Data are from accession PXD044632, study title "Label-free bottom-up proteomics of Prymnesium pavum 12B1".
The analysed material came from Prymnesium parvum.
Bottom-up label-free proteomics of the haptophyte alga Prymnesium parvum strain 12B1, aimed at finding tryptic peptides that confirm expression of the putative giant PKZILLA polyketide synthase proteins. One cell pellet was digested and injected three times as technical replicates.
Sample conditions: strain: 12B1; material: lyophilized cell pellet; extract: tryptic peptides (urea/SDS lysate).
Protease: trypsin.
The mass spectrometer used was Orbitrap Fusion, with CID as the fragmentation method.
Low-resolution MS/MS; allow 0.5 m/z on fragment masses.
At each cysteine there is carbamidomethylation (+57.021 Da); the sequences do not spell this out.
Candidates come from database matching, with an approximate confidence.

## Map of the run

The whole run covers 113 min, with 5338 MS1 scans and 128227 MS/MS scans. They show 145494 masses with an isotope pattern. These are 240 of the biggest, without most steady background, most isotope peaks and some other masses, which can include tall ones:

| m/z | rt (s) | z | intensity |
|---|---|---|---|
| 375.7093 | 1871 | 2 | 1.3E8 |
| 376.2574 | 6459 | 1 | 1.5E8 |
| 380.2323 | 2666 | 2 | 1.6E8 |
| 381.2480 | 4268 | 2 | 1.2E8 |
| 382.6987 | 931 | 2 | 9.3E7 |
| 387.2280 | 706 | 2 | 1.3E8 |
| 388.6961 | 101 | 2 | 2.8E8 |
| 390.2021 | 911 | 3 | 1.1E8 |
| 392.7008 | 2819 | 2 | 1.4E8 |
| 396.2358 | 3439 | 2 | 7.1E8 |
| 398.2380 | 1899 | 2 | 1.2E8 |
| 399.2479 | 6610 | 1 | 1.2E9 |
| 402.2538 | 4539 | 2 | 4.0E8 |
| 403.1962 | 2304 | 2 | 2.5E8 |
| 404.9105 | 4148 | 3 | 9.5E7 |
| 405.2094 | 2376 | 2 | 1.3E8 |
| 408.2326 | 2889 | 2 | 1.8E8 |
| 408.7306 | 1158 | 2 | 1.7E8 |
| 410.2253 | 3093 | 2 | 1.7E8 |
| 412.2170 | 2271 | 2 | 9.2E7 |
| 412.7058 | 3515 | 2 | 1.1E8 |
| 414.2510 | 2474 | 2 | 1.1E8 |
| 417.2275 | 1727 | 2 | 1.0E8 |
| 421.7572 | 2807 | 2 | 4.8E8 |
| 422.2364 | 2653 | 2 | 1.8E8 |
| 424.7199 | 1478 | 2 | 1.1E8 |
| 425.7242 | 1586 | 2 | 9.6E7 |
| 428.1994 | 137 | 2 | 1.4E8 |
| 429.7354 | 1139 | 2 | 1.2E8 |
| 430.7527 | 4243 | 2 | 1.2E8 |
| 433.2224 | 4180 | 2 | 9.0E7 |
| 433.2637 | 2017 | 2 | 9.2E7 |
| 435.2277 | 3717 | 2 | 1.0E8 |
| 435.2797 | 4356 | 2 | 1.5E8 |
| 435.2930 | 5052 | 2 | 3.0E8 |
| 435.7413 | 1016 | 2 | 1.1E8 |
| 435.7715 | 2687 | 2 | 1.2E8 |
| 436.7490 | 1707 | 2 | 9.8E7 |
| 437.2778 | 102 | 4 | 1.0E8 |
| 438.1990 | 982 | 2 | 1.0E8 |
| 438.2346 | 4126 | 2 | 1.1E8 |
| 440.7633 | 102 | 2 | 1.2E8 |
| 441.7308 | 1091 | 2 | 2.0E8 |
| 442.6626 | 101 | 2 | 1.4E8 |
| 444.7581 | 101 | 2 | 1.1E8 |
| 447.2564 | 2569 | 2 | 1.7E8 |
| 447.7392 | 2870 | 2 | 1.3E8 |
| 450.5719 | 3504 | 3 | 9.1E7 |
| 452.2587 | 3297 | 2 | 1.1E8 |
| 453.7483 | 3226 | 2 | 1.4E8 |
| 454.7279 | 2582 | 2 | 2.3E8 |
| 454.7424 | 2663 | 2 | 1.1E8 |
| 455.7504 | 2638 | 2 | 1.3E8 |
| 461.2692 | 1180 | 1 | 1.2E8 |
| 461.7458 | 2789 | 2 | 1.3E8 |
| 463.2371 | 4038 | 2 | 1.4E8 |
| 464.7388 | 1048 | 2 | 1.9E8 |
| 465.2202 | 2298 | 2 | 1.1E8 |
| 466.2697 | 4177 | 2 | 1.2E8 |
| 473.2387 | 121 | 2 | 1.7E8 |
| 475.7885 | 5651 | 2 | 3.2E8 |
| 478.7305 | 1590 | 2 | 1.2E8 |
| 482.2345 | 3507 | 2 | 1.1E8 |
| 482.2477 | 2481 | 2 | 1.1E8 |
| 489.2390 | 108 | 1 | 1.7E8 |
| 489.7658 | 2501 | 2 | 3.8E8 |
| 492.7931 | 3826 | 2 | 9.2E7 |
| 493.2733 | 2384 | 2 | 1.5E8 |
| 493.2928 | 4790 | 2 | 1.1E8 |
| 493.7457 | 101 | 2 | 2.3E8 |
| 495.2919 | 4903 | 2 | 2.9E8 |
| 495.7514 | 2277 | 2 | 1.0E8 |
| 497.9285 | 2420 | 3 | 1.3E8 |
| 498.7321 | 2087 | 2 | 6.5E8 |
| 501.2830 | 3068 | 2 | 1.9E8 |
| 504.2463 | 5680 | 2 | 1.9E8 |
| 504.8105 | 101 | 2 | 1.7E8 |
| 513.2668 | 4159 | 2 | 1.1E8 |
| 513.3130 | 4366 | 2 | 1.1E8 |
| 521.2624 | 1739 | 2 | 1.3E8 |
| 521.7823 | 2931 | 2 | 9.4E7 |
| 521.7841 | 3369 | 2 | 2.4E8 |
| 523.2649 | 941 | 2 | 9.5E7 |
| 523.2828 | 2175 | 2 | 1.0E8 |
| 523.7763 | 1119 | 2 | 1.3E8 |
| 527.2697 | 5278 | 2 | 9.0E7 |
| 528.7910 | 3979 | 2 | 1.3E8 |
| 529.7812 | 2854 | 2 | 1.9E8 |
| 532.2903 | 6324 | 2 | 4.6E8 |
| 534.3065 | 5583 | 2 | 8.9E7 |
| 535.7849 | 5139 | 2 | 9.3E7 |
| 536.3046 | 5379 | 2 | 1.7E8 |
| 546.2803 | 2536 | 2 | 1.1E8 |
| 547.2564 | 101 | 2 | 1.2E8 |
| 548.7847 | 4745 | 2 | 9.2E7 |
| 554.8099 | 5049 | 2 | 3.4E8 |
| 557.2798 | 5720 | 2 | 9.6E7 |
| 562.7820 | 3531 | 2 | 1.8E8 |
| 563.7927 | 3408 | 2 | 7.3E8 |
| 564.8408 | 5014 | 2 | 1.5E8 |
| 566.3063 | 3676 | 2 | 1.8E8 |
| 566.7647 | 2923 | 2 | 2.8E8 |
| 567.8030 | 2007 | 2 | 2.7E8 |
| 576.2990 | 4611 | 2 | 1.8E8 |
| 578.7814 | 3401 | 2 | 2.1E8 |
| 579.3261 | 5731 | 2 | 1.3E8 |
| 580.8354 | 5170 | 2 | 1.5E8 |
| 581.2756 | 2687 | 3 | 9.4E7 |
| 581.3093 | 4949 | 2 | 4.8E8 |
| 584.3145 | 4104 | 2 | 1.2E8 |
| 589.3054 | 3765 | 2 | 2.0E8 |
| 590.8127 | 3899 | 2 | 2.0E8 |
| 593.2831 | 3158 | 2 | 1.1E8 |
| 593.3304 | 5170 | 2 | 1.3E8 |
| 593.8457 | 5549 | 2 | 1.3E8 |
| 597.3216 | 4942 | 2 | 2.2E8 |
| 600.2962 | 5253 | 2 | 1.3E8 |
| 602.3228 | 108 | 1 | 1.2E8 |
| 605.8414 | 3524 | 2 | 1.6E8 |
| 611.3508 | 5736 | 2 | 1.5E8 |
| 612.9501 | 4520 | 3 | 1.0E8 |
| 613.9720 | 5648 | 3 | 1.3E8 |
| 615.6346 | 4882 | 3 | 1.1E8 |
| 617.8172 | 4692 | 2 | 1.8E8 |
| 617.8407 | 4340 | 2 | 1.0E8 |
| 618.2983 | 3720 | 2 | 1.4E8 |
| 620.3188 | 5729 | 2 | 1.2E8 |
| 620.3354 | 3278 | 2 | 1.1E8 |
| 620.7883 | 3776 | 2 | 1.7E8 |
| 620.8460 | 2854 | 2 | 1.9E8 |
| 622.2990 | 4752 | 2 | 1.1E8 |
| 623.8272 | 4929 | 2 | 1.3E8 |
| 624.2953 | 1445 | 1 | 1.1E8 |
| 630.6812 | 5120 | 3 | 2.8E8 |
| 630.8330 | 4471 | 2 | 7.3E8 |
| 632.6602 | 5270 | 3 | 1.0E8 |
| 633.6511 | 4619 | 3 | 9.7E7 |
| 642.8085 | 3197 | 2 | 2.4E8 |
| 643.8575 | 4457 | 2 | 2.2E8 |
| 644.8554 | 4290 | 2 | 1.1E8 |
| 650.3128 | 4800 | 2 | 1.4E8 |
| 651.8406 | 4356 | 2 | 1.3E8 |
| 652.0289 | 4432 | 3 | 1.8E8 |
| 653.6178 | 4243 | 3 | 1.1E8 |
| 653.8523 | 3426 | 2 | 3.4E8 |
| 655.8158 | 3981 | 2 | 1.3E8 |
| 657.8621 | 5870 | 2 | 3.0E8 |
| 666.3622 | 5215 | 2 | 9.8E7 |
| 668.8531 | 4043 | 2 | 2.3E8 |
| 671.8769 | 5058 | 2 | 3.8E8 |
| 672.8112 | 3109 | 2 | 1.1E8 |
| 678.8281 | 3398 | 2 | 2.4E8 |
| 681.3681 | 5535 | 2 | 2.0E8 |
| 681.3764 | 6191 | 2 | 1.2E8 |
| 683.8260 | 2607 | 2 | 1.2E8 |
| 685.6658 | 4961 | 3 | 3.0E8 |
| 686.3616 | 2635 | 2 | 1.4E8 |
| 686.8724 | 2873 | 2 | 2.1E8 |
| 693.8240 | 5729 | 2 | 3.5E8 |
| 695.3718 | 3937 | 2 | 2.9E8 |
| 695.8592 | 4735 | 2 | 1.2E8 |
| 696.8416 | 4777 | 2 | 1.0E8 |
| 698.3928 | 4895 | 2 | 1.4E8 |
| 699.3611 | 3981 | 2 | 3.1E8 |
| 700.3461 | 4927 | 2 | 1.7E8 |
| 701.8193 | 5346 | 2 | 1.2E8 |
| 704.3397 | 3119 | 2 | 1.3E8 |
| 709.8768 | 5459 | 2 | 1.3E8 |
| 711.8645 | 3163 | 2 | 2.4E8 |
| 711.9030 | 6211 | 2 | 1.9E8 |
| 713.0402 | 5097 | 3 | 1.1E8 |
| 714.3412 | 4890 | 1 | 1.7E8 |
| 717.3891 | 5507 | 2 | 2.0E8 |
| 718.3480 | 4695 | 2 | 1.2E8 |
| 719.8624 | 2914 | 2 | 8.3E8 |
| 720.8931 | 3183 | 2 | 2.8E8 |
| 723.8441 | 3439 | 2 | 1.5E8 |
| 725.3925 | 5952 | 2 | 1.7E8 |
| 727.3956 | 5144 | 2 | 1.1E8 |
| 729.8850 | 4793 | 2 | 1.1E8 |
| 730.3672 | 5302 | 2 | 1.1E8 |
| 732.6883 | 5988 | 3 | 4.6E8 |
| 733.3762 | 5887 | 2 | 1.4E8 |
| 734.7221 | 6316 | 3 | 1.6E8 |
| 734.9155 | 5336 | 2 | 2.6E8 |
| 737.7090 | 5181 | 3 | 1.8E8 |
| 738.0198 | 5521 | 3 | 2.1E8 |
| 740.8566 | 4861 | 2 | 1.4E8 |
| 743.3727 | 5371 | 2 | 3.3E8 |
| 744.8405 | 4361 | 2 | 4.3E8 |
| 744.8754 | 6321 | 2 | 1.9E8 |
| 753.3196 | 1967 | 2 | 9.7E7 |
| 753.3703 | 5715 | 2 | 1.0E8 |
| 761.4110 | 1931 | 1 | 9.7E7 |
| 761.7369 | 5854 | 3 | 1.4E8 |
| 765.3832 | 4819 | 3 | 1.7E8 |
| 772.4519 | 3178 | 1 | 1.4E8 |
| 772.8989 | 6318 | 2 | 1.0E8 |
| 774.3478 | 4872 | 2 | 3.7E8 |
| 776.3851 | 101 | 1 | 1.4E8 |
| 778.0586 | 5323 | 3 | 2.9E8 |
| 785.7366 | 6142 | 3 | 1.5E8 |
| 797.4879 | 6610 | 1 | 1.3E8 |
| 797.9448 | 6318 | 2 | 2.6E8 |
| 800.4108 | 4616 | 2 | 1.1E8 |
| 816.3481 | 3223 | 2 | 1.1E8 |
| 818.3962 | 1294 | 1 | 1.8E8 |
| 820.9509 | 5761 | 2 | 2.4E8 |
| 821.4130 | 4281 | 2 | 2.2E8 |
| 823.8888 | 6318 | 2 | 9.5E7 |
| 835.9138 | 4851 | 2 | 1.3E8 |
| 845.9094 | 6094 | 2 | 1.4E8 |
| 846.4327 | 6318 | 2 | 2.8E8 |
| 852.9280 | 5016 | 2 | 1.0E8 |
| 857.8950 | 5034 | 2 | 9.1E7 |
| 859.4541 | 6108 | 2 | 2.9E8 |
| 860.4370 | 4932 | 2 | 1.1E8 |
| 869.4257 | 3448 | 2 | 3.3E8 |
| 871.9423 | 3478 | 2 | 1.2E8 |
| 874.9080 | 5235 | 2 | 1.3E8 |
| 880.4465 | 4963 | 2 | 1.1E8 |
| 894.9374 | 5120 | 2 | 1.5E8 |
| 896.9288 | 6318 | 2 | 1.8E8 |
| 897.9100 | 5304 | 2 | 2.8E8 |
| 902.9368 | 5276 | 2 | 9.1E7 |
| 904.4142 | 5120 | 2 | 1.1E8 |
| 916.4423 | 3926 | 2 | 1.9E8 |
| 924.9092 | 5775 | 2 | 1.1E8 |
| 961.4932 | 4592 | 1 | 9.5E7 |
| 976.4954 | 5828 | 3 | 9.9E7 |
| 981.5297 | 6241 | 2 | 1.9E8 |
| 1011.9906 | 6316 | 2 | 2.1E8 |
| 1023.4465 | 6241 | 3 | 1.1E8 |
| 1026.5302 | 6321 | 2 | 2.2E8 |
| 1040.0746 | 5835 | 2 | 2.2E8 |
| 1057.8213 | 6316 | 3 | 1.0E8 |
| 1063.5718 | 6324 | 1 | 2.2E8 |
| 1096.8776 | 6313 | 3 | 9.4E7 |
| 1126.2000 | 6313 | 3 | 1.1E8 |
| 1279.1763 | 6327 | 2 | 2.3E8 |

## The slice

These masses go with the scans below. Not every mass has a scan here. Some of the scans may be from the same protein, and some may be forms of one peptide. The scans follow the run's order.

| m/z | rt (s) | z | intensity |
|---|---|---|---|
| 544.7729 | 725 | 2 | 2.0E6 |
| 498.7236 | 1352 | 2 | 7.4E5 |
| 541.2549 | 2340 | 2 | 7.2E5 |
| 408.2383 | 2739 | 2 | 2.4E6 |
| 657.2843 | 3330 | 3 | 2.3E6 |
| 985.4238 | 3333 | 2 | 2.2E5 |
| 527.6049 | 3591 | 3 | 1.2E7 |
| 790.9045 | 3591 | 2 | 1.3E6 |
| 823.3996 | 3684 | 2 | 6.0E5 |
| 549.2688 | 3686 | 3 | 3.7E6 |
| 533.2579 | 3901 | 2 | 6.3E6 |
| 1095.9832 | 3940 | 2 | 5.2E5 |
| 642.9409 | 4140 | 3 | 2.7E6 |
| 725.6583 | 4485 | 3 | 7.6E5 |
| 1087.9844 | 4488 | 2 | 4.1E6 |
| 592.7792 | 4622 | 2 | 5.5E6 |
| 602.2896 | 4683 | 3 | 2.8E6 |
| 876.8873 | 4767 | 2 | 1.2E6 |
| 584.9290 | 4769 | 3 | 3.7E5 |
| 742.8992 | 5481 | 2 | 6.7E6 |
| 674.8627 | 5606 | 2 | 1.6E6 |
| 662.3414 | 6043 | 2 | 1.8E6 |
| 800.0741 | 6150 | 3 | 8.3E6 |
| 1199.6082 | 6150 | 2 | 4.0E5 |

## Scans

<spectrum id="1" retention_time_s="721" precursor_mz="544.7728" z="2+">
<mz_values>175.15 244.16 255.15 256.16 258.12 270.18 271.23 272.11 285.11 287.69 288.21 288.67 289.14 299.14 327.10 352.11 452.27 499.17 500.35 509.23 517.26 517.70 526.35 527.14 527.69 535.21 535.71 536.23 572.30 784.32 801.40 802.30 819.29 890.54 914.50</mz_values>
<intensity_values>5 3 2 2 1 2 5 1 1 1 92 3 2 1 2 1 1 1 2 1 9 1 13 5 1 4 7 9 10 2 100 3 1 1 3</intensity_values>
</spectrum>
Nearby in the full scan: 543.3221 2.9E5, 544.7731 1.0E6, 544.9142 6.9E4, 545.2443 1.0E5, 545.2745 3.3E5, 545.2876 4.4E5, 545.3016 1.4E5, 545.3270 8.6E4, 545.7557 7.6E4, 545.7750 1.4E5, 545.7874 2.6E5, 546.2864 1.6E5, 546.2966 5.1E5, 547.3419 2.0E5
Interpreted peaks: 175.15: y1, 288.21: y2, 517.26: y4, 244.16: b2, 572.30: b5, 801.40: b7, 271.23: y2-NH3, 535.71: precursor-H2O²⁺, 802.30: b7 iso1
Peptide: RSVNDNDIR (confidence 0.99)

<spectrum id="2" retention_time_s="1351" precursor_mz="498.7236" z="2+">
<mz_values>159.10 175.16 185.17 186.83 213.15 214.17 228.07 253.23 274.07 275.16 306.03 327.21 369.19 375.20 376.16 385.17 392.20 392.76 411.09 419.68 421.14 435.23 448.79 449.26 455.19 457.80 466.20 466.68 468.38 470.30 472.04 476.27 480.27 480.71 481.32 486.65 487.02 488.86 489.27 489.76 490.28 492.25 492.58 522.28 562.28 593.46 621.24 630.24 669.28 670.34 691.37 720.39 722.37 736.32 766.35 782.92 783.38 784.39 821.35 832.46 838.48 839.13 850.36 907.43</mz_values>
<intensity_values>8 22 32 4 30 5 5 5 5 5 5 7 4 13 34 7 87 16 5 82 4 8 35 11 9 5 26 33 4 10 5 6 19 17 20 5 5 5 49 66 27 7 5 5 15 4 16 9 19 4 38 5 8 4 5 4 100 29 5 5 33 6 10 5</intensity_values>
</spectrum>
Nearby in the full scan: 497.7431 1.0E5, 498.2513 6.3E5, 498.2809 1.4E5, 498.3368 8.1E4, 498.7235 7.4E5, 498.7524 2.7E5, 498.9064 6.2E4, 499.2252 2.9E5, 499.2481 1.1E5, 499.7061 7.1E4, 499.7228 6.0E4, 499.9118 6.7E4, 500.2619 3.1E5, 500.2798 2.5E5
Interpreted peaks: 275.16: y2, 376.16: y3, 562.28: y4, 691.37: y5, 838.48: y6, 419.68: y6²⁺, 455.19: y7²⁺, 306.03: b3, 435.23: b4, 621.24: b5, 722.37: b6, 850.36: b7, 821.35: y6-NH3, 489.76: precursor-H2O²⁺
Peptide: SAM[Oxidation]EWTQK (confidence 0.99)

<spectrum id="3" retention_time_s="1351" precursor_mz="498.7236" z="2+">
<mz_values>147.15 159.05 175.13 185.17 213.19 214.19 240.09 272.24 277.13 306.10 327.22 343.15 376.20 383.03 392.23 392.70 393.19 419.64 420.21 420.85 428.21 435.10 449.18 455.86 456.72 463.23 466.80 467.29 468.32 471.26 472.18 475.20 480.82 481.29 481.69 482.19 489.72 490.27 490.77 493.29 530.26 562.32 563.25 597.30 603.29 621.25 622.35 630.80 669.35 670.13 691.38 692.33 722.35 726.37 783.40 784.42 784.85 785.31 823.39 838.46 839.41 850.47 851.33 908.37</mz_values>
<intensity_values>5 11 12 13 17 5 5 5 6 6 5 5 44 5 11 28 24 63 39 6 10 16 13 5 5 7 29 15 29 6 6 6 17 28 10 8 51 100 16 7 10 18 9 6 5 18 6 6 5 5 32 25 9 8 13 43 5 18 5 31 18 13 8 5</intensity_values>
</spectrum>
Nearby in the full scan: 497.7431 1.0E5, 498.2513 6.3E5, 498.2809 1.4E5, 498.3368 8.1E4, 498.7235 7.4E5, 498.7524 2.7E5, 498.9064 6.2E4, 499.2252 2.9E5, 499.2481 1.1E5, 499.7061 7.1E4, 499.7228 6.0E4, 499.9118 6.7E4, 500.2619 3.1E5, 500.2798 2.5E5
The same precursor as scan 2 and at about the same time. Recurring here: scan 2's b5, b6, b7, y3, y4, y5, y6 and y6²⁺.
Interpreted peaks: 147.15: y1, 376.20: y3, 562.32: y4, 691.38: y5, 838.46: y6, 419.64: y6²⁺, 306.10: b3, 435.10: b4, 621.25: b5, 722.35: b6, 850.47: b7, 603.29: b5-H2O, 489.72: precursor-H2O²⁺, 563.25: y4 iso1, 622.35: b5 iso1, 839.41: y6 iso1, 851.33: b7 iso1
Peptide: SAM[Oxidation]EWTQK (confidence 0.99)

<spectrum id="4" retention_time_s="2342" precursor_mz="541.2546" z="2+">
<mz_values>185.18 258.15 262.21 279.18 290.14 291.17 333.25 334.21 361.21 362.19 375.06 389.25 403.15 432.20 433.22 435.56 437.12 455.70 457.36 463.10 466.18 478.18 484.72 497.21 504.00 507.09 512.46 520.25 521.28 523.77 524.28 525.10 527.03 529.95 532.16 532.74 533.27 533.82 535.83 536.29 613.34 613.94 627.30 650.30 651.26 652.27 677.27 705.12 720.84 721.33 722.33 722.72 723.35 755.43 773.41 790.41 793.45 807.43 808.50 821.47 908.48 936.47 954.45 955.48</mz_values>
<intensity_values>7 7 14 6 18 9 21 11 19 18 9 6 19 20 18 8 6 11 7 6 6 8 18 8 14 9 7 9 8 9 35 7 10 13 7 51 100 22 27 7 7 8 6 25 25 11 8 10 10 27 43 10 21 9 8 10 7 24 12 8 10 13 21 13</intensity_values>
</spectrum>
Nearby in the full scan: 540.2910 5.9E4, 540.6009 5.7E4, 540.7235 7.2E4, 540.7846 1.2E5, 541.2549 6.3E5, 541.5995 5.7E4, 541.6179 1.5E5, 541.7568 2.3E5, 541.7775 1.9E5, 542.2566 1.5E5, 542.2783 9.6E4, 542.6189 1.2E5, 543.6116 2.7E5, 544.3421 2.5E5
Interpreted peaks: 290.14: y2, 389.25: y3, 536.29: y4, 650.30: y5, 721.33: y6, 262.21: b3, 361.21: b4, 432.20: b5, 333.25: a4, 532.74: precursor-H2O²⁺
Peptide: GGFVANM[Oxidation]VDR (confidence 0.99)

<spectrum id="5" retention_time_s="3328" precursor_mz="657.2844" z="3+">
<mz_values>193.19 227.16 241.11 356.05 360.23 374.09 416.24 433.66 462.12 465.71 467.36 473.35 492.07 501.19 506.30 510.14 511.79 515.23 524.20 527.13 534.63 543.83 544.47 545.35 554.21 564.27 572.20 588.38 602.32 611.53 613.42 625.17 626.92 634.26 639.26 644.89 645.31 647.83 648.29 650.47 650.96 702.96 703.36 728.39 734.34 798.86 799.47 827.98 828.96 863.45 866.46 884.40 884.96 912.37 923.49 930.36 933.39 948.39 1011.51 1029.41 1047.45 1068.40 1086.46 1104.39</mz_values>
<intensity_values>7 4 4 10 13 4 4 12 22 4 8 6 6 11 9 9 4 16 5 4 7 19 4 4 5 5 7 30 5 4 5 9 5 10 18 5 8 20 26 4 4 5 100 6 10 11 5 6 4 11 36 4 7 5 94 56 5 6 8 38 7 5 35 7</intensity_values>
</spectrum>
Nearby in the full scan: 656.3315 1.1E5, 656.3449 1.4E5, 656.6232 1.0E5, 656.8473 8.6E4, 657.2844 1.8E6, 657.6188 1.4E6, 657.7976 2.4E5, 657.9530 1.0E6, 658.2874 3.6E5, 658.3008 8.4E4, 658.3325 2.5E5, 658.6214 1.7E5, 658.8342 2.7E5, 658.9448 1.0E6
Interpreted peaks: 360.23: y4, 473.35: y5, 588.38: y6, 703.36: y7, 866.46: y8, 433.66: y8²⁺, 923.49: y9, 462.12: y9²⁺, 511.79: y10²⁺, 626.92: y12²⁺, 734.34: y14²⁺, 798.86: y15²⁺, 374.09: b3, 948.39: b8, 1047.45: b9, 524.20: b9²⁺, 1104.39: b10, 634.26: b11²⁺, 227.16: b2-H2O, 356.05: b3-H2O, 572.20: b5-H2O, 930.36: b8-H2O, 1029.41: b9-H2O, 515.23: b9-H2O²⁺, 1086.46: b10-H2O, 543.83: b10-H2O²⁺
Peptide: EDEESKDDVGYDDIGGVK (confidence 0.99)

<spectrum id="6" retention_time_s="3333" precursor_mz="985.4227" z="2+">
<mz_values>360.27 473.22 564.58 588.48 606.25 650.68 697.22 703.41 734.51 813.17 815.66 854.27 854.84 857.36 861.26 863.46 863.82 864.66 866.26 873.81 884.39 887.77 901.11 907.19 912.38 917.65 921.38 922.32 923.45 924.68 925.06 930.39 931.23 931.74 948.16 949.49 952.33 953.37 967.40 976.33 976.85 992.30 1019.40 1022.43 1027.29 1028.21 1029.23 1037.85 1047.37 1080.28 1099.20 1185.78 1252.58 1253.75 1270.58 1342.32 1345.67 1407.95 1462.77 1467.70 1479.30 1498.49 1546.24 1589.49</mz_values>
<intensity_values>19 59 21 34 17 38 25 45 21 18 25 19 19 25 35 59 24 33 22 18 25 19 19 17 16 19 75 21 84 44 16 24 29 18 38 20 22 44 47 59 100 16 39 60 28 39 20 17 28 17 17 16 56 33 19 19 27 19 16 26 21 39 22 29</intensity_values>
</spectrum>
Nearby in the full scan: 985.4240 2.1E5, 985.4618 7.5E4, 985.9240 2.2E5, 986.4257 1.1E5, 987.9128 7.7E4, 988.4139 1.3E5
Same neutral mass as scan 5, at another charge and at about the same time. Shared peaks include that scan's b9, y4, y5, y6, y7, y8, y9 and y14²⁺.
Interpreted peaks: 360.27: y4, 473.22: y5, 588.48: y6, 703.41: y7, 866.26: y8, 923.45: y9, 1022.43: y10, 1252.58: y12, 1467.70: y14, 734.51: y14²⁺, 863.46: y16²⁺, 921.38: y17²⁺, 948.16: b8, 1047.37: b9, 930.39: b8-H2O, 931.23: b8-NH3, 976.33: precursor-H2O²⁺, 1253.75: y12 iso1
Peptide: EDEESKDDVGYDDIGGVK (confidence 0.99)

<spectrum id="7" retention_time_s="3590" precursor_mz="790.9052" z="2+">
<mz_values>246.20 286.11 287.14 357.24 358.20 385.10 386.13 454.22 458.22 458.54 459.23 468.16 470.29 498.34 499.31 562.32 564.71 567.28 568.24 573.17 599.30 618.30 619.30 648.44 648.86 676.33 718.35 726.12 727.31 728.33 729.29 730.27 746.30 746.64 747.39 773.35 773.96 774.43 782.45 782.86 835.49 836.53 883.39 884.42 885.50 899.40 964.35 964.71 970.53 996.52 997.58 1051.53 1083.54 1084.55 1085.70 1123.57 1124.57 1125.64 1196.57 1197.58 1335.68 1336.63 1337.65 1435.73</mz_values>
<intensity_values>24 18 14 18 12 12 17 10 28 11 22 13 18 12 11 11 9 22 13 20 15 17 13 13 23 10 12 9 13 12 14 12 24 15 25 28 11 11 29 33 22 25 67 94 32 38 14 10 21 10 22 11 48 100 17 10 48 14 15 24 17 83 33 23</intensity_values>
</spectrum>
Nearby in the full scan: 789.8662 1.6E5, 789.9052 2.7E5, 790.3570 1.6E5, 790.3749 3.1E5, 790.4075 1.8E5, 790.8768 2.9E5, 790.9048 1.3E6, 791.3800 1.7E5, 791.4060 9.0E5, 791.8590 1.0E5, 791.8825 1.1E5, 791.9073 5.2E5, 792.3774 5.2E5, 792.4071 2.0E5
Interpreted peaks: 246.20: y2, 458.22: y4, 618.30: y5, 746.30: y6, 883.39: y7, 996.52: y8, 1083.54: y9, 1196.57: y10, 648.44: y11²⁺, 286.11: b3, 385.10: b4, 498.34: b5, 835.49: b8, 1123.57: b10, 562.32: b10²⁺, 1335.68: b12, 729.29: y6-NH3, 567.28: b6-H2O, 357.24: a4, 470.29: a5, 782.86: precursor-NH3²⁺
Peptide: LGDVISIHQCPDVK (confidence 0.99)

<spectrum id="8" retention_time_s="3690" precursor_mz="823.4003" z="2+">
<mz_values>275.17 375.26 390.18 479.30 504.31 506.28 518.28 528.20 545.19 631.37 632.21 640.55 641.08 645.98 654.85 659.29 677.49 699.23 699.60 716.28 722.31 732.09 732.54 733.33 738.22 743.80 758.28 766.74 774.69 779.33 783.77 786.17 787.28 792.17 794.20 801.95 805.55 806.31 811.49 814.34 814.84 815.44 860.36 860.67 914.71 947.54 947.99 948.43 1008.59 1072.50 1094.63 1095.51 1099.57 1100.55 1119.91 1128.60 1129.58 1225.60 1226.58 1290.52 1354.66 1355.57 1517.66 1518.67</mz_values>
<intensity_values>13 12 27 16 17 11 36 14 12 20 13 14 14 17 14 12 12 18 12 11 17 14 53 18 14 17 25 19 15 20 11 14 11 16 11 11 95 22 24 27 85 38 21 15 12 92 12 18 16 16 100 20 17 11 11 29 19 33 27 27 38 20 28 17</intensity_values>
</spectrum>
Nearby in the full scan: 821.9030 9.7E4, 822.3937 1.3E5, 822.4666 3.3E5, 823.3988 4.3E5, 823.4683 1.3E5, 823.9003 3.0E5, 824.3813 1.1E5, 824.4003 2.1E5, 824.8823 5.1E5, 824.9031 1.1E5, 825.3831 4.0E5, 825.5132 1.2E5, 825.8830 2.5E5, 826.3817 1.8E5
Interpreted peaks: 390.18: y3, 518.28: y4, 631.37: y5, 732.54: y6, 860.36: y7, 947.54: y8, 1094.63: y9, 1225.60: y10, 1354.66: y11, 1517.66: y12, 699.23: b5, 1128.60: b9, 275.17: b2-NH3, 814.84: precursor-H2O²⁺, 1095.51: y9 iso1, 1129.58: b9 iso1, 1226.58: y10 iso1, 1355.57: y11 iso1, 1518.67: y12 iso1
Peptide: KYEMFSQTLQQSR (confidence 0.99)

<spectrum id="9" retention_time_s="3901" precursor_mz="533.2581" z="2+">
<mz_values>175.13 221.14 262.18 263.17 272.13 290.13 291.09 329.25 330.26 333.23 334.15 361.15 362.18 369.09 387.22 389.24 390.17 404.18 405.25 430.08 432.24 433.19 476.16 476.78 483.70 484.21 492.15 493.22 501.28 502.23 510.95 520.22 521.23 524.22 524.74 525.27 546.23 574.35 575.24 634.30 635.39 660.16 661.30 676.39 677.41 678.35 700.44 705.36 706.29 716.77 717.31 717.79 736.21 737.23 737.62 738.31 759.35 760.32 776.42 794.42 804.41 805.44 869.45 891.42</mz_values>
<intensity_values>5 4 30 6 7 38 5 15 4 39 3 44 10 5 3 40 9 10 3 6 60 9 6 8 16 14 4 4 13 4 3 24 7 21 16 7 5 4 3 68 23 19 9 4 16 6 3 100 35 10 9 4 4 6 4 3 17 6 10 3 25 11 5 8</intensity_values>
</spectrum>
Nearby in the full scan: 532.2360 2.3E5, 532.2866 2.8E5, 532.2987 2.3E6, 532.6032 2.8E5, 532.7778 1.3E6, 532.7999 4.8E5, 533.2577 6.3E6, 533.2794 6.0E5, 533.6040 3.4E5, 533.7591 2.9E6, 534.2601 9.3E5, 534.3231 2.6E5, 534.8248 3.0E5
Compared with scan 4, this peptide measures about 15.99 Da lighter. Recurring here: that scan's b3, b4, b5, y2 and y3. Moved by the same mass: scan 4's y4 to 520.22, y5 to 634.30, y6 to 705.36.
Interpreted peaks: 175.13: y1, 290.13: y2, 389.24: y3, 520.22: y4, 634.30: y5, 705.36: y6, 804.41: y7, 262.18: b3, 361.15: b4, 432.24: b5, 546.23: b6, 677.41: b7, 776.42: b8, 891.42: b9, 272.13: y2-H2O, 759.35: b8-NH3, 333.23: a4, 524.22: precursor-H2O²⁺, 362.18: b4 iso1, 390.17: y3 iso1, 433.19: b5 iso1, 521.23: y4 iso1, 635.39: y5 iso1, 678.35: b7 iso1, 706.29: y6 iso1, 760.32: b8-NH3 iso1, 805.44: y7 iso1
Peptide: GGFVANMVDR (confidence 0.99)

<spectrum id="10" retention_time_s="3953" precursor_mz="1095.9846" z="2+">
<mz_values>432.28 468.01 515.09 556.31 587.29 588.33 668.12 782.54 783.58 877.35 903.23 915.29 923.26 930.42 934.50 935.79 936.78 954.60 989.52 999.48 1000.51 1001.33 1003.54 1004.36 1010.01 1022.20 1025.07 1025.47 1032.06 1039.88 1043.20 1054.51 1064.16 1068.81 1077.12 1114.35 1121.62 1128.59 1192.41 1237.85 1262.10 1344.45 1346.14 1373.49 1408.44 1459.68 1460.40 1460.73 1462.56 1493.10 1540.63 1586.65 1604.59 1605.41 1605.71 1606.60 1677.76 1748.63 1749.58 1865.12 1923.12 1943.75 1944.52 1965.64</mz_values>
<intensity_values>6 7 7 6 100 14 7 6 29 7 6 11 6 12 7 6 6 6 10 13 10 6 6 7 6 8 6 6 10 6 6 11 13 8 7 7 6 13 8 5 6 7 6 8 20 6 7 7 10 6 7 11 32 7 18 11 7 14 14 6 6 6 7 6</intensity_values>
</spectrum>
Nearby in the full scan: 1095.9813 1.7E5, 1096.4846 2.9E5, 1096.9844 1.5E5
Interpreted peaks: 587.29: y5, 783.58: y7, 999.48: y9, 1128.59: y10, 1459.68: y13, 1677.76: y15, 1748.63: y16, 989.52: y19²⁺, 1025.07: y20²⁺, 1192.41: b13, 1408.44: b15, 1604.59: b17, 1943.75: b20, 930.42: b11-H2O, 1586.65: b17-H2O, 588.33: y5 iso1, 1000.51: y9 iso1, 1605.41: b17 iso1, 1749.58: y16 iso1
Peptide: AAAGGDAAM[Oxidation]DTDETDPVPEITK (confidence 0.99)

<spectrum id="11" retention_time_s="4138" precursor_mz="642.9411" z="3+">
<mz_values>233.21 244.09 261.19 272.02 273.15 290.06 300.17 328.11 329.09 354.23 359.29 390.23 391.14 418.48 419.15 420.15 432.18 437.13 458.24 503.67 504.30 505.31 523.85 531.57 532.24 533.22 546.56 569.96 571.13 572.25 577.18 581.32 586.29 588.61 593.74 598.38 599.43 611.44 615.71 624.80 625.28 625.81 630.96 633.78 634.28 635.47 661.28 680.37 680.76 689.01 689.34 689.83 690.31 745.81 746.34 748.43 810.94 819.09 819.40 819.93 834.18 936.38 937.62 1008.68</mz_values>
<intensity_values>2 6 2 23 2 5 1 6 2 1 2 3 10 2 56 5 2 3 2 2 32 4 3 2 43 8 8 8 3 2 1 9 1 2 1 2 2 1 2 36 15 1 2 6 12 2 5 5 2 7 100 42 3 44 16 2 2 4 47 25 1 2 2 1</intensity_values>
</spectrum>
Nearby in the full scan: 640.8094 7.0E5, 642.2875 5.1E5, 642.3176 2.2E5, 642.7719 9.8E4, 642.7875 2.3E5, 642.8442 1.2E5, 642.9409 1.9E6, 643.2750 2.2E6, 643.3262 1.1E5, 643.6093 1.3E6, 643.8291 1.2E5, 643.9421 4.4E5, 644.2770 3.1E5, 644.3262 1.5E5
Interpreted peaks: 523.85: y9²⁺, 581.32: y10²⁺, 624.80: y11²⁺, 689.34: y12²⁺, 745.81: y13²⁺, 819.40: y14²⁺, 546.56: y14³⁺, 290.06: b2, 437.13: b3, 244.09: y2-H2O, 680.37: y12-H2O²⁺, 272.02: b2-H2O, 419.15: b3-H2O, 532.24: b4-H2O, 661.28: b5-H2O, 420.15: b3-H2O iso1, 533.22: b4-H2O iso1
Peptide: ECFIESDMAEEARPDK (confidence 0.99)

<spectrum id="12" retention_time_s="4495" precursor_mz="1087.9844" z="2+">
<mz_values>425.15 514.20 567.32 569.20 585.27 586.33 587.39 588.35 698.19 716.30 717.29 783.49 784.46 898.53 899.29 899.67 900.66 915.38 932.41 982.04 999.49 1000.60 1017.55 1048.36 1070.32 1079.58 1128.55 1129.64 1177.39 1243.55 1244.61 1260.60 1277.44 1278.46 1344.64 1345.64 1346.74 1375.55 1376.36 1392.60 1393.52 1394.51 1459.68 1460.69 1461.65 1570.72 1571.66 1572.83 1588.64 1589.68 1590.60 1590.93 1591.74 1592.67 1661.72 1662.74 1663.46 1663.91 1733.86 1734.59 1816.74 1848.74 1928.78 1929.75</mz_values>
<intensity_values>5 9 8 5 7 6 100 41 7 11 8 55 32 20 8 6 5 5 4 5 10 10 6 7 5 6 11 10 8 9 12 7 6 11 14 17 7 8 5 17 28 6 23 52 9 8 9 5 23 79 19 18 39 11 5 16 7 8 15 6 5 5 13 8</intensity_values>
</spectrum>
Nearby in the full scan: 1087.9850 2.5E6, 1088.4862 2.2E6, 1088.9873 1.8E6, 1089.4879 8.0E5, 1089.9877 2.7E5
Relative to scan 10, the neutral mass is about 16.00 Da lighter. The peaks in common include scan 10's y5, y7, y9, y10 and y13. Moved by the same mass: that scan's b15 to 1392.60, b17 to 1588.64, y15 to 1661.72.
Interpreted peaks: 587.39: y5, 783.49: y7, 898.53: y8, 999.49: y9, 1128.55: y10, 1243.55: y11, 1344.64: y12, 1459.68: y13, 1661.72: y15, 514.20: b7, 585.27: b8, 716.30: b9, 932.41: b11, 1277.44: b14, 1392.60: b15, 1588.64: b17, 425.15: b6-H2O, 567.32: b8-H2O, 698.19: b9-H2O, 1570.72: b17-H2O, 1571.66: b17-NH3, 588.35: y5 iso1, 784.46: y7 iso1, 1129.64: y10 iso1
Peptide: AAAGGDAAMDTDETDPVPEITK (confidence 0.90)

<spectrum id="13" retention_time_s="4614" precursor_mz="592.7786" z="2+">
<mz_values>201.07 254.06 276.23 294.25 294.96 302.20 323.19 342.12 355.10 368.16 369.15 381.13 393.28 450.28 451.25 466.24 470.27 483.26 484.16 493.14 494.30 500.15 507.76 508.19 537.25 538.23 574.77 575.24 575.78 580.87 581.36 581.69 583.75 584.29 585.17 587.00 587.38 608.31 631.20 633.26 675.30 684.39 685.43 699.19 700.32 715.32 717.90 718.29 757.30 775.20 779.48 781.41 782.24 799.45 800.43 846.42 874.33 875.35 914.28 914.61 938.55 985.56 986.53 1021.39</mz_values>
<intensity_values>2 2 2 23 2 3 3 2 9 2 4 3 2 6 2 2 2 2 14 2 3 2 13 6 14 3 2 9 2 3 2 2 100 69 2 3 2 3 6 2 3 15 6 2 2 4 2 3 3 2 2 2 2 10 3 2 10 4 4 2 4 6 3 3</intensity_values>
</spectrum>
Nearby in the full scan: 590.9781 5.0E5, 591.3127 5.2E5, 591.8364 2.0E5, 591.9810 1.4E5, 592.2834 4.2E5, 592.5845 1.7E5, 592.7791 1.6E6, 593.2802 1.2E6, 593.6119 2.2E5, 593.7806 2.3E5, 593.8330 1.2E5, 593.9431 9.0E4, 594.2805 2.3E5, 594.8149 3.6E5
Interpreted peaks: 294.25: y2, 393.28: y3, 450.28: y4, 537.25: y5, 684.39: y6, 799.45: y7, 985.56: y9, 781.41: y7-H2O, 369.15: b4-NH3, 484.16: b5-NH3, 631.20: b6-NH3, 718.29: b7-NH3, 874.33: b9-NH3, 1021.39: b10-NH3, 583.75: precursor-H2O²⁺, 451.25: y4 iso1, 538.23: y5 iso1, 685.43: y6 iso1, 800.43: y7 iso1, 875.35: b9-NH3 iso1, 986.53: y9 iso1
Peptide: QAADDFSGVFK (confidence 0.99)

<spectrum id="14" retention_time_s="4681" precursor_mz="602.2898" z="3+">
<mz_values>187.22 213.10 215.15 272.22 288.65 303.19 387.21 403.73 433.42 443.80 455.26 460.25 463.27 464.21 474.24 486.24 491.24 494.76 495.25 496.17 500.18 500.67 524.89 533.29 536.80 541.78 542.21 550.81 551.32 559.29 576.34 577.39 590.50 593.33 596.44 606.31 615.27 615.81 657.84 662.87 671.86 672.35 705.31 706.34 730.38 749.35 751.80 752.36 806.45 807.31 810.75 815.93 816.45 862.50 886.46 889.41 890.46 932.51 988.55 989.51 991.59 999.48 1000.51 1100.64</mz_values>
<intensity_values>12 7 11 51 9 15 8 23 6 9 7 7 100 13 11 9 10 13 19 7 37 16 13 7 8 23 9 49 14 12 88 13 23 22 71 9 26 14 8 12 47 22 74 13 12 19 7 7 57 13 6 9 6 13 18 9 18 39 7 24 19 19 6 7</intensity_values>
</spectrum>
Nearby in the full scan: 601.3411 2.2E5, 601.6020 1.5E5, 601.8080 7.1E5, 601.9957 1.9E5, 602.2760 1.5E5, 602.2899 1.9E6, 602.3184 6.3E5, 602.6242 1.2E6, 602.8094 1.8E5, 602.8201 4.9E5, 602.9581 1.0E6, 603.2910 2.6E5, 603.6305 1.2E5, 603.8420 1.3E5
Interpreted peaks: 303.19: y2, 463.27: y3, 576.34: y4, 288.65: y4²⁺, 705.31: y5, 806.45: y6, 403.73: y6²⁺, 460.25: y7²⁺, 215.15: b2, 886.46: b9, 443.80: b9²⁺, 999.48: b10, 500.18: b10²⁺, 1100.64: b11, 550.81: b11²⁺, 671.86: b13²⁺, 751.80: b14²⁺, 815.93: b15²⁺, 559.29: y4-NH3, 541.78: b11-H2O²⁺, 606.31: b12-H2O²⁺, 662.87: b13-H2O²⁺, 187.22: a2, 615.27: b12²⁺ or a6, 596.44: precursor-H2O³⁺, 464.21: y3 iso1, 577.39: y4 iso1, 706.34: y5 iso1, 807.31: y6 iso1, 1000.51: b10 iso1
Peptide: TLHGFSGADLTEICQR (confidence 0.99)

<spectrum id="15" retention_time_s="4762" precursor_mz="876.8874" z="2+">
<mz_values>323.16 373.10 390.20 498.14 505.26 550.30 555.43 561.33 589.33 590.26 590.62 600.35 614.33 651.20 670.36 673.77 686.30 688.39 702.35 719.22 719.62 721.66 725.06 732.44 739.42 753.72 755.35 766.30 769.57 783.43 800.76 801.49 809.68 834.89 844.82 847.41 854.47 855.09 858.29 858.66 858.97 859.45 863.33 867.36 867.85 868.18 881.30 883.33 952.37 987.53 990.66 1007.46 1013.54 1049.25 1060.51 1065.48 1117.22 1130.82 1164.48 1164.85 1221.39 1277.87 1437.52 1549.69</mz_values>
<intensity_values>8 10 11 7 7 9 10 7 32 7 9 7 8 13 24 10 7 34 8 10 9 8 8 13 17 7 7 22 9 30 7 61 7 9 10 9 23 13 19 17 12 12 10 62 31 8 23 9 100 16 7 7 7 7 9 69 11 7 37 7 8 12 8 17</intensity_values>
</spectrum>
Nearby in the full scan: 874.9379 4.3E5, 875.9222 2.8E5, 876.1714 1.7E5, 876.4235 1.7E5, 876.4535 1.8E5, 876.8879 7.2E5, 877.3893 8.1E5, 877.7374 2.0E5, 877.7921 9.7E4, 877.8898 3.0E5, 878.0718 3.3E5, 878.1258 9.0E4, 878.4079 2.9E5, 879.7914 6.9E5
Interpreted peaks: 390.20: y4, 550.30: y5, 651.20: y6, 766.30: y7, 881.30: y8, 952.37: y9, 1065.48: y10, 1164.48: y11, 1437.52: y13, 719.62: y13²⁺, 589.33: b5, 688.39: b6, 801.49: b7, 987.53: b9, 1549.69: b14, 373.10: y4-NH3, 863.33: y8-H2O, 670.36: b6-H2O, 783.43: b7-H2O, 854.47: b8-H2O, 561.33: a5, 867.85: precursor-H2O²⁺, 590.26: b5 iso1
Peptide: DTVCIVLADDTCDAGK (confidence 0.99)

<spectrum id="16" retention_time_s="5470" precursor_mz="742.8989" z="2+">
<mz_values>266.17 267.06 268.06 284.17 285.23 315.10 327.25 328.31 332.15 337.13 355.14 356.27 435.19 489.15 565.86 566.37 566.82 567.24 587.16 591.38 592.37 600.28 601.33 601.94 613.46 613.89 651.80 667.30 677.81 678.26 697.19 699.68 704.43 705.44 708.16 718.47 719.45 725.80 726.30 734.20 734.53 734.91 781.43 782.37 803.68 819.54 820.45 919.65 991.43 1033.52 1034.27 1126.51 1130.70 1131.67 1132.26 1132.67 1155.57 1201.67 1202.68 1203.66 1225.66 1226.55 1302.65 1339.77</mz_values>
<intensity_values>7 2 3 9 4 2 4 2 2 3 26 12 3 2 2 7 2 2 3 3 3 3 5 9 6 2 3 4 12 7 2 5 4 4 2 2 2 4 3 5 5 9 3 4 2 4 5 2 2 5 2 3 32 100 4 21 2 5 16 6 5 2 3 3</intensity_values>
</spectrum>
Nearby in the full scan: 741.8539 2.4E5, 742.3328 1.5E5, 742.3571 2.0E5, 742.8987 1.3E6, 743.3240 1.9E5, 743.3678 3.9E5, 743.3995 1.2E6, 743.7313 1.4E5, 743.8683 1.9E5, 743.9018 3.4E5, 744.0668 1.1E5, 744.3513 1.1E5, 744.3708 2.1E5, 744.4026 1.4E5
Interpreted peaks: 591.38: y5, 704.43: y6, 819.54: y7, 1033.52: y9, 1130.70: y10, 565.86: y10²⁺, 1201.67: y11, 601.33: y11²⁺, 284.17: b3, 355.14: b4, 781.43: b8, 991.43: b10, 266.17: b3-H2O, 337.13: b4-H2O, 327.25: a4
Peptide: SPVAPDVDLPYLAK (confidence 0.99)

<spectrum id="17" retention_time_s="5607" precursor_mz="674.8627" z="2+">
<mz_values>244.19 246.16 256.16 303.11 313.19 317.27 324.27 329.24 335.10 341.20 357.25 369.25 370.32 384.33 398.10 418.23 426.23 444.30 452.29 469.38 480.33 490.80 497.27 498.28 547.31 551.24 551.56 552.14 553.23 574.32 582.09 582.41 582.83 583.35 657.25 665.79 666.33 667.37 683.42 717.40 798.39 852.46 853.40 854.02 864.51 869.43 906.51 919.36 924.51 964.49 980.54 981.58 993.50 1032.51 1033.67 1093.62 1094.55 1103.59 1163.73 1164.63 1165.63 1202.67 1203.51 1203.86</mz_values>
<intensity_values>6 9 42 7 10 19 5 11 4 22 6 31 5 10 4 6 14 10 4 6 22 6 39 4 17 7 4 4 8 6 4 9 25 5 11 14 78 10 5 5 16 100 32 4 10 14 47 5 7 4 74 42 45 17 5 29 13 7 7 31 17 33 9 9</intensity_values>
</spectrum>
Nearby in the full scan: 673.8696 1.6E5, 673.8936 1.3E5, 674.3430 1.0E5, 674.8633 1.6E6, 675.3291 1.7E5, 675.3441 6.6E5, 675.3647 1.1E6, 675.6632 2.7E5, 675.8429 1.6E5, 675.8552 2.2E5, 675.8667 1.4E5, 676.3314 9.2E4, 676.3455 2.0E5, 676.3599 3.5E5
Interpreted peaks: 246.16: y2, 317.27: y3, 551.24: y5, 666.33: y6, 852.46: y7, 980.54: y8, 490.80: y8²⁺, 1093.62: y9, 547.31: y9²⁺, 1164.63: y10, 582.83: y10²⁺, 256.16: b3, 369.25: b4, 497.27: b5, 683.42: b6, 798.39: b7, 869.43: b8, 1032.51: b9, 1103.59: b10, 1202.67: b11, 341.20: a4, 469.38: a5, 480.33: y4 or b5-NH3, 665.79: precursor-H2O²⁺, 370.32: b4 iso1, 498.28: b5 iso1, 667.37: y6 iso1, 853.40: y7 iso1, 981.58: y8 iso1, 1033.67: b9 iso1, 1094.55: y9 iso1, 1165.63: y10 iso1, 1203.51: b11 iso1
Peptide: AIALQWDAYAVK (confidence 0.99)

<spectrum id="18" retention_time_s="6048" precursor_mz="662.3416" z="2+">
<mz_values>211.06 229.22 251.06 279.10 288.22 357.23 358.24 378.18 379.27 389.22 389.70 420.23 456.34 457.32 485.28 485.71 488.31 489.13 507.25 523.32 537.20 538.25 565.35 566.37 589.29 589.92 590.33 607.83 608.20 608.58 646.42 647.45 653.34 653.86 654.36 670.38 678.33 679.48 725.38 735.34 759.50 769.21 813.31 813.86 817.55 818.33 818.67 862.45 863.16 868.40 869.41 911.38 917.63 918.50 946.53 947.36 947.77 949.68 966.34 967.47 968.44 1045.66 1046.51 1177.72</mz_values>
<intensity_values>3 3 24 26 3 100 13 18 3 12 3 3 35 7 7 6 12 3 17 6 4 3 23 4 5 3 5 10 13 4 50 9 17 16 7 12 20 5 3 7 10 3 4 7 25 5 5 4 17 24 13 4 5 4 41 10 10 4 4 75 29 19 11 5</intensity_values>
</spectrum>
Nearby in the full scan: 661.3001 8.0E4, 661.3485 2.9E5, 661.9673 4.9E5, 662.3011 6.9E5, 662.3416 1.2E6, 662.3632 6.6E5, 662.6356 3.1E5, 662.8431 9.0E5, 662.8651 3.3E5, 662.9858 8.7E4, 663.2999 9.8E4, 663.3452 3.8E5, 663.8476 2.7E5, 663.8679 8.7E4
Interpreted peaks: 357.23: y3, 456.34: y4, 670.38: y6, 817.55: y7, 946.53: y8, 1045.66: y9, 523.32: y9²⁺, 279.10: b2, 378.18: b3, 507.25: b4, 769.21: b6, 868.40: b7, 967.47: b8, 1177.72: b10, 251.06: a2, 653.34: precursor-H2O²⁺, 358.24: y3 iso1, 379.27: b3 iso1, 457.32: y4 iso1, 869.41: b7 iso1, 947.36: y8 iso1, 968.44: b8 iso1
Peptide: DYVEFDVVPLK (confidence 0.99)

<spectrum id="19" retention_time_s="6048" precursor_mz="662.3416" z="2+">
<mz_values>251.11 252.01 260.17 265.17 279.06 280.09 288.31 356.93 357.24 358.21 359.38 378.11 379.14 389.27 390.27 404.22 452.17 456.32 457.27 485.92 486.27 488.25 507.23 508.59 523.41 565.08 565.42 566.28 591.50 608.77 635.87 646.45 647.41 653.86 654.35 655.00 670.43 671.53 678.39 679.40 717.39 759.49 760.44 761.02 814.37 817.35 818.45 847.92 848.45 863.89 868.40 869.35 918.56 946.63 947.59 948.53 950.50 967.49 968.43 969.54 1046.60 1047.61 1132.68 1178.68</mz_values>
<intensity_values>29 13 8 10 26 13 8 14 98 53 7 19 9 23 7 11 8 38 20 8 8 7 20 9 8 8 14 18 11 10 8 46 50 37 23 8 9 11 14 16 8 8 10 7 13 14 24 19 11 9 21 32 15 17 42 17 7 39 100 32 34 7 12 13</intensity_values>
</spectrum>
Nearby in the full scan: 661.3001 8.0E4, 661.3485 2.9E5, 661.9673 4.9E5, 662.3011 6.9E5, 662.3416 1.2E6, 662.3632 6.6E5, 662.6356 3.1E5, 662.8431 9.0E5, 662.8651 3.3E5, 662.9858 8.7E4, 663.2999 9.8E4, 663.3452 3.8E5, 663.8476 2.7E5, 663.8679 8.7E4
The same precursor as scan 18 and at about the same time. Shared peaks include that scan's b7, b8, y3, y4, y6, y7, y8 and y9²⁺.
Interpreted peaks: 260.17: y2, 357.24: y3, 456.32: y4, 670.43: y6, 817.35: y7, 946.63: y8, 523.41: y9²⁺, 279.06: b2, 378.11: b3, 507.23: b4, 654.35: b5, 868.40: b7, 967.49: b8, 950.50: b8-NH3, 251.11: a2
Peptide: DYVEFDVVPLK (confidence 0.99)

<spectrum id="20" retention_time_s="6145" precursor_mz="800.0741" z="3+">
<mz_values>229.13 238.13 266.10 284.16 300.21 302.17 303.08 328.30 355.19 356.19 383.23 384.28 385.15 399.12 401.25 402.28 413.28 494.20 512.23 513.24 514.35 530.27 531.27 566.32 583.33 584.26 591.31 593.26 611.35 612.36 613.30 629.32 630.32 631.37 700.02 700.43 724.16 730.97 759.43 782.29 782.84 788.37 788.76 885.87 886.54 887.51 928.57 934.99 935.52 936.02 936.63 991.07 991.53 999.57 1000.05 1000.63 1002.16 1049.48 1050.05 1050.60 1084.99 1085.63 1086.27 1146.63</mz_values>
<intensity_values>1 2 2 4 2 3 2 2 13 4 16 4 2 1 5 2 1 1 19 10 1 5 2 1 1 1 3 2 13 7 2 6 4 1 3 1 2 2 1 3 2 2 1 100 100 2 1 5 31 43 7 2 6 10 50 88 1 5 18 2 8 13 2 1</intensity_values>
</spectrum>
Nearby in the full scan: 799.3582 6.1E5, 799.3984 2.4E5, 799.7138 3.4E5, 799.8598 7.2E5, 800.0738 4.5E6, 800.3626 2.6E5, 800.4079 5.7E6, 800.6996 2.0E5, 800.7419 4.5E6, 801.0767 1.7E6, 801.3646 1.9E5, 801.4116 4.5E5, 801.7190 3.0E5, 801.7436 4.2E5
Interpreted peaks: 885.87: y16²⁺, 934.99: y17²⁺, 999.57: y18²⁺, 700.02: y19³⁺, 302.17: b3, 401.25: b4, 530.27: b5, 629.32: b6, 284.16: b3-H2O, 383.23: b4-H2O, 512.23: b5-H2O, 611.35: b6-H2O, 531.27: b5 iso1, 612.36: b6-H2O iso1
Peptide: ETAVEVPNVTWEDIGGLEGVKR (confidence 0.90)

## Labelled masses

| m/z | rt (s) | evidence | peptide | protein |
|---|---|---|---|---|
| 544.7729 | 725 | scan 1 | RSVNDNDIR | Cell division cycle protein 48 (A0AB34ICJ4) |
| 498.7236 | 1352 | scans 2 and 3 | SAM[Oxidation]EWTQK | Uncharacterized protein (A0AB34JXC7) |
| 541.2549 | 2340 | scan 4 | GGFVANM[Oxidation]VDR | Uncharacterized protein (A0AB34JXC7) |
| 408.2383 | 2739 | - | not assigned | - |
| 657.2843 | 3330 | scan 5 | EDEESKDDVGYDDIGGVK | Cell division cycle protein 48 (A0AB34ICJ4) |
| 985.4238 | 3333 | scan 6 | EDEESKDDVGYDDIGGVK | Cell division cycle protein 48 (A0AB34ICJ4) |
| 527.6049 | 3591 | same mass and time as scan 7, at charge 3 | LGDVISIHQCPDVK | Cell division cycle protein 48 (A0AB34ICJ4) |
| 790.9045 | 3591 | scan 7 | LGDVISIHQCPDVK | Cell division cycle protein 48 (A0AB34ICJ4) |
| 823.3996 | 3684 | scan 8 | KYEMFSQTLQQSR | Cell division cycle protein 48 (A0AB34ICJ4) |
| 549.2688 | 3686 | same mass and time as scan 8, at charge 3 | KYEMFSQTLQQSR | Cell division cycle protein 48 (A0AB34ICJ4) |
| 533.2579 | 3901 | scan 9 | GGFVANMVDR | Uncharacterized protein (A0AB34JXC7) |
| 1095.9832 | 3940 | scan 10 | AAAGGDAAM[Oxidation]DTDETDPVPEITK | Cell division cycle protein 48 (A0AB34ICJ4) |
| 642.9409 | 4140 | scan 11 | ECFIESDMAEEARPDK | Uncharacterized protein (A0AB34JXC7) |
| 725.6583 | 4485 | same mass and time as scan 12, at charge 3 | AAAGGDAAMDTDETDPVPEITK | Cell division cycle protein 48 (A0AB34ICJ4) |
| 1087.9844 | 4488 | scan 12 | AAAGGDAAMDTDETDPVPEITK | Cell division cycle protein 48 (A0AB34ICJ4) |
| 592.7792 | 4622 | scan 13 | QAADDFSGVFK | Uncharacterized protein (A0AB34JXC7) |
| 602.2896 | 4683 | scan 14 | TLHGFSGADLTEICQR | Cell division cycle protein 48 (A0AB34ICJ4) |
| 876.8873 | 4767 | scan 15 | DTVCIVLADDTCDAGK | Cell division cycle protein 48 (A0AB34ICJ4) |
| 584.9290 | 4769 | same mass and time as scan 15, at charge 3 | DTVCIVLADDTCDAGK | Cell division cycle protein 48 (A0AB34ICJ4) |
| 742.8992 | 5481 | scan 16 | SPVAPDVDLPYLAK | Cell division cycle protein 48 (A0AB34ICJ4) |
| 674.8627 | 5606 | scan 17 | AIALQWDAYAVK | Uncharacterized protein (A0AB34JXC7) |
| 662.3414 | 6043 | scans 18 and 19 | DYVEFDVVPLK | Uncharacterized protein (A0AB34JXC7) |
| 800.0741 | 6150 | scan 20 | ETAVEVPNVTWEDIGGLEGVKR | Cell division cycle protein 48 (A0AB34ICJ4) |
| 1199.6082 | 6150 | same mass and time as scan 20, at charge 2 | ETAVEVPNVTWEDIGGLEGVKR | Cell division cycle protein 48 (A0AB34ICJ4) |

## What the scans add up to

- Scans 1, 5, 6, 7, 8, 10, 12, 14, 15, 16 and 20: 9 peptides of Cell division cycle protein 48 (AB1Y20_016926, A0AB34ICJ4). These scans cover residues 40-55, 70-83, 166-183, 439-460, 637-666, 687-708 and 720-741 of its 781 residues.
- Scans 2, 3, 4, 9, 11, 13, 17, 18 and 19: 6 peptides of Uncharacterized protein (AB1Y20_015497, A0AB34JXC7). These scans cover residues 12-22, 135-160, 234-244, 253-264 and 269-276 of its 314 residues.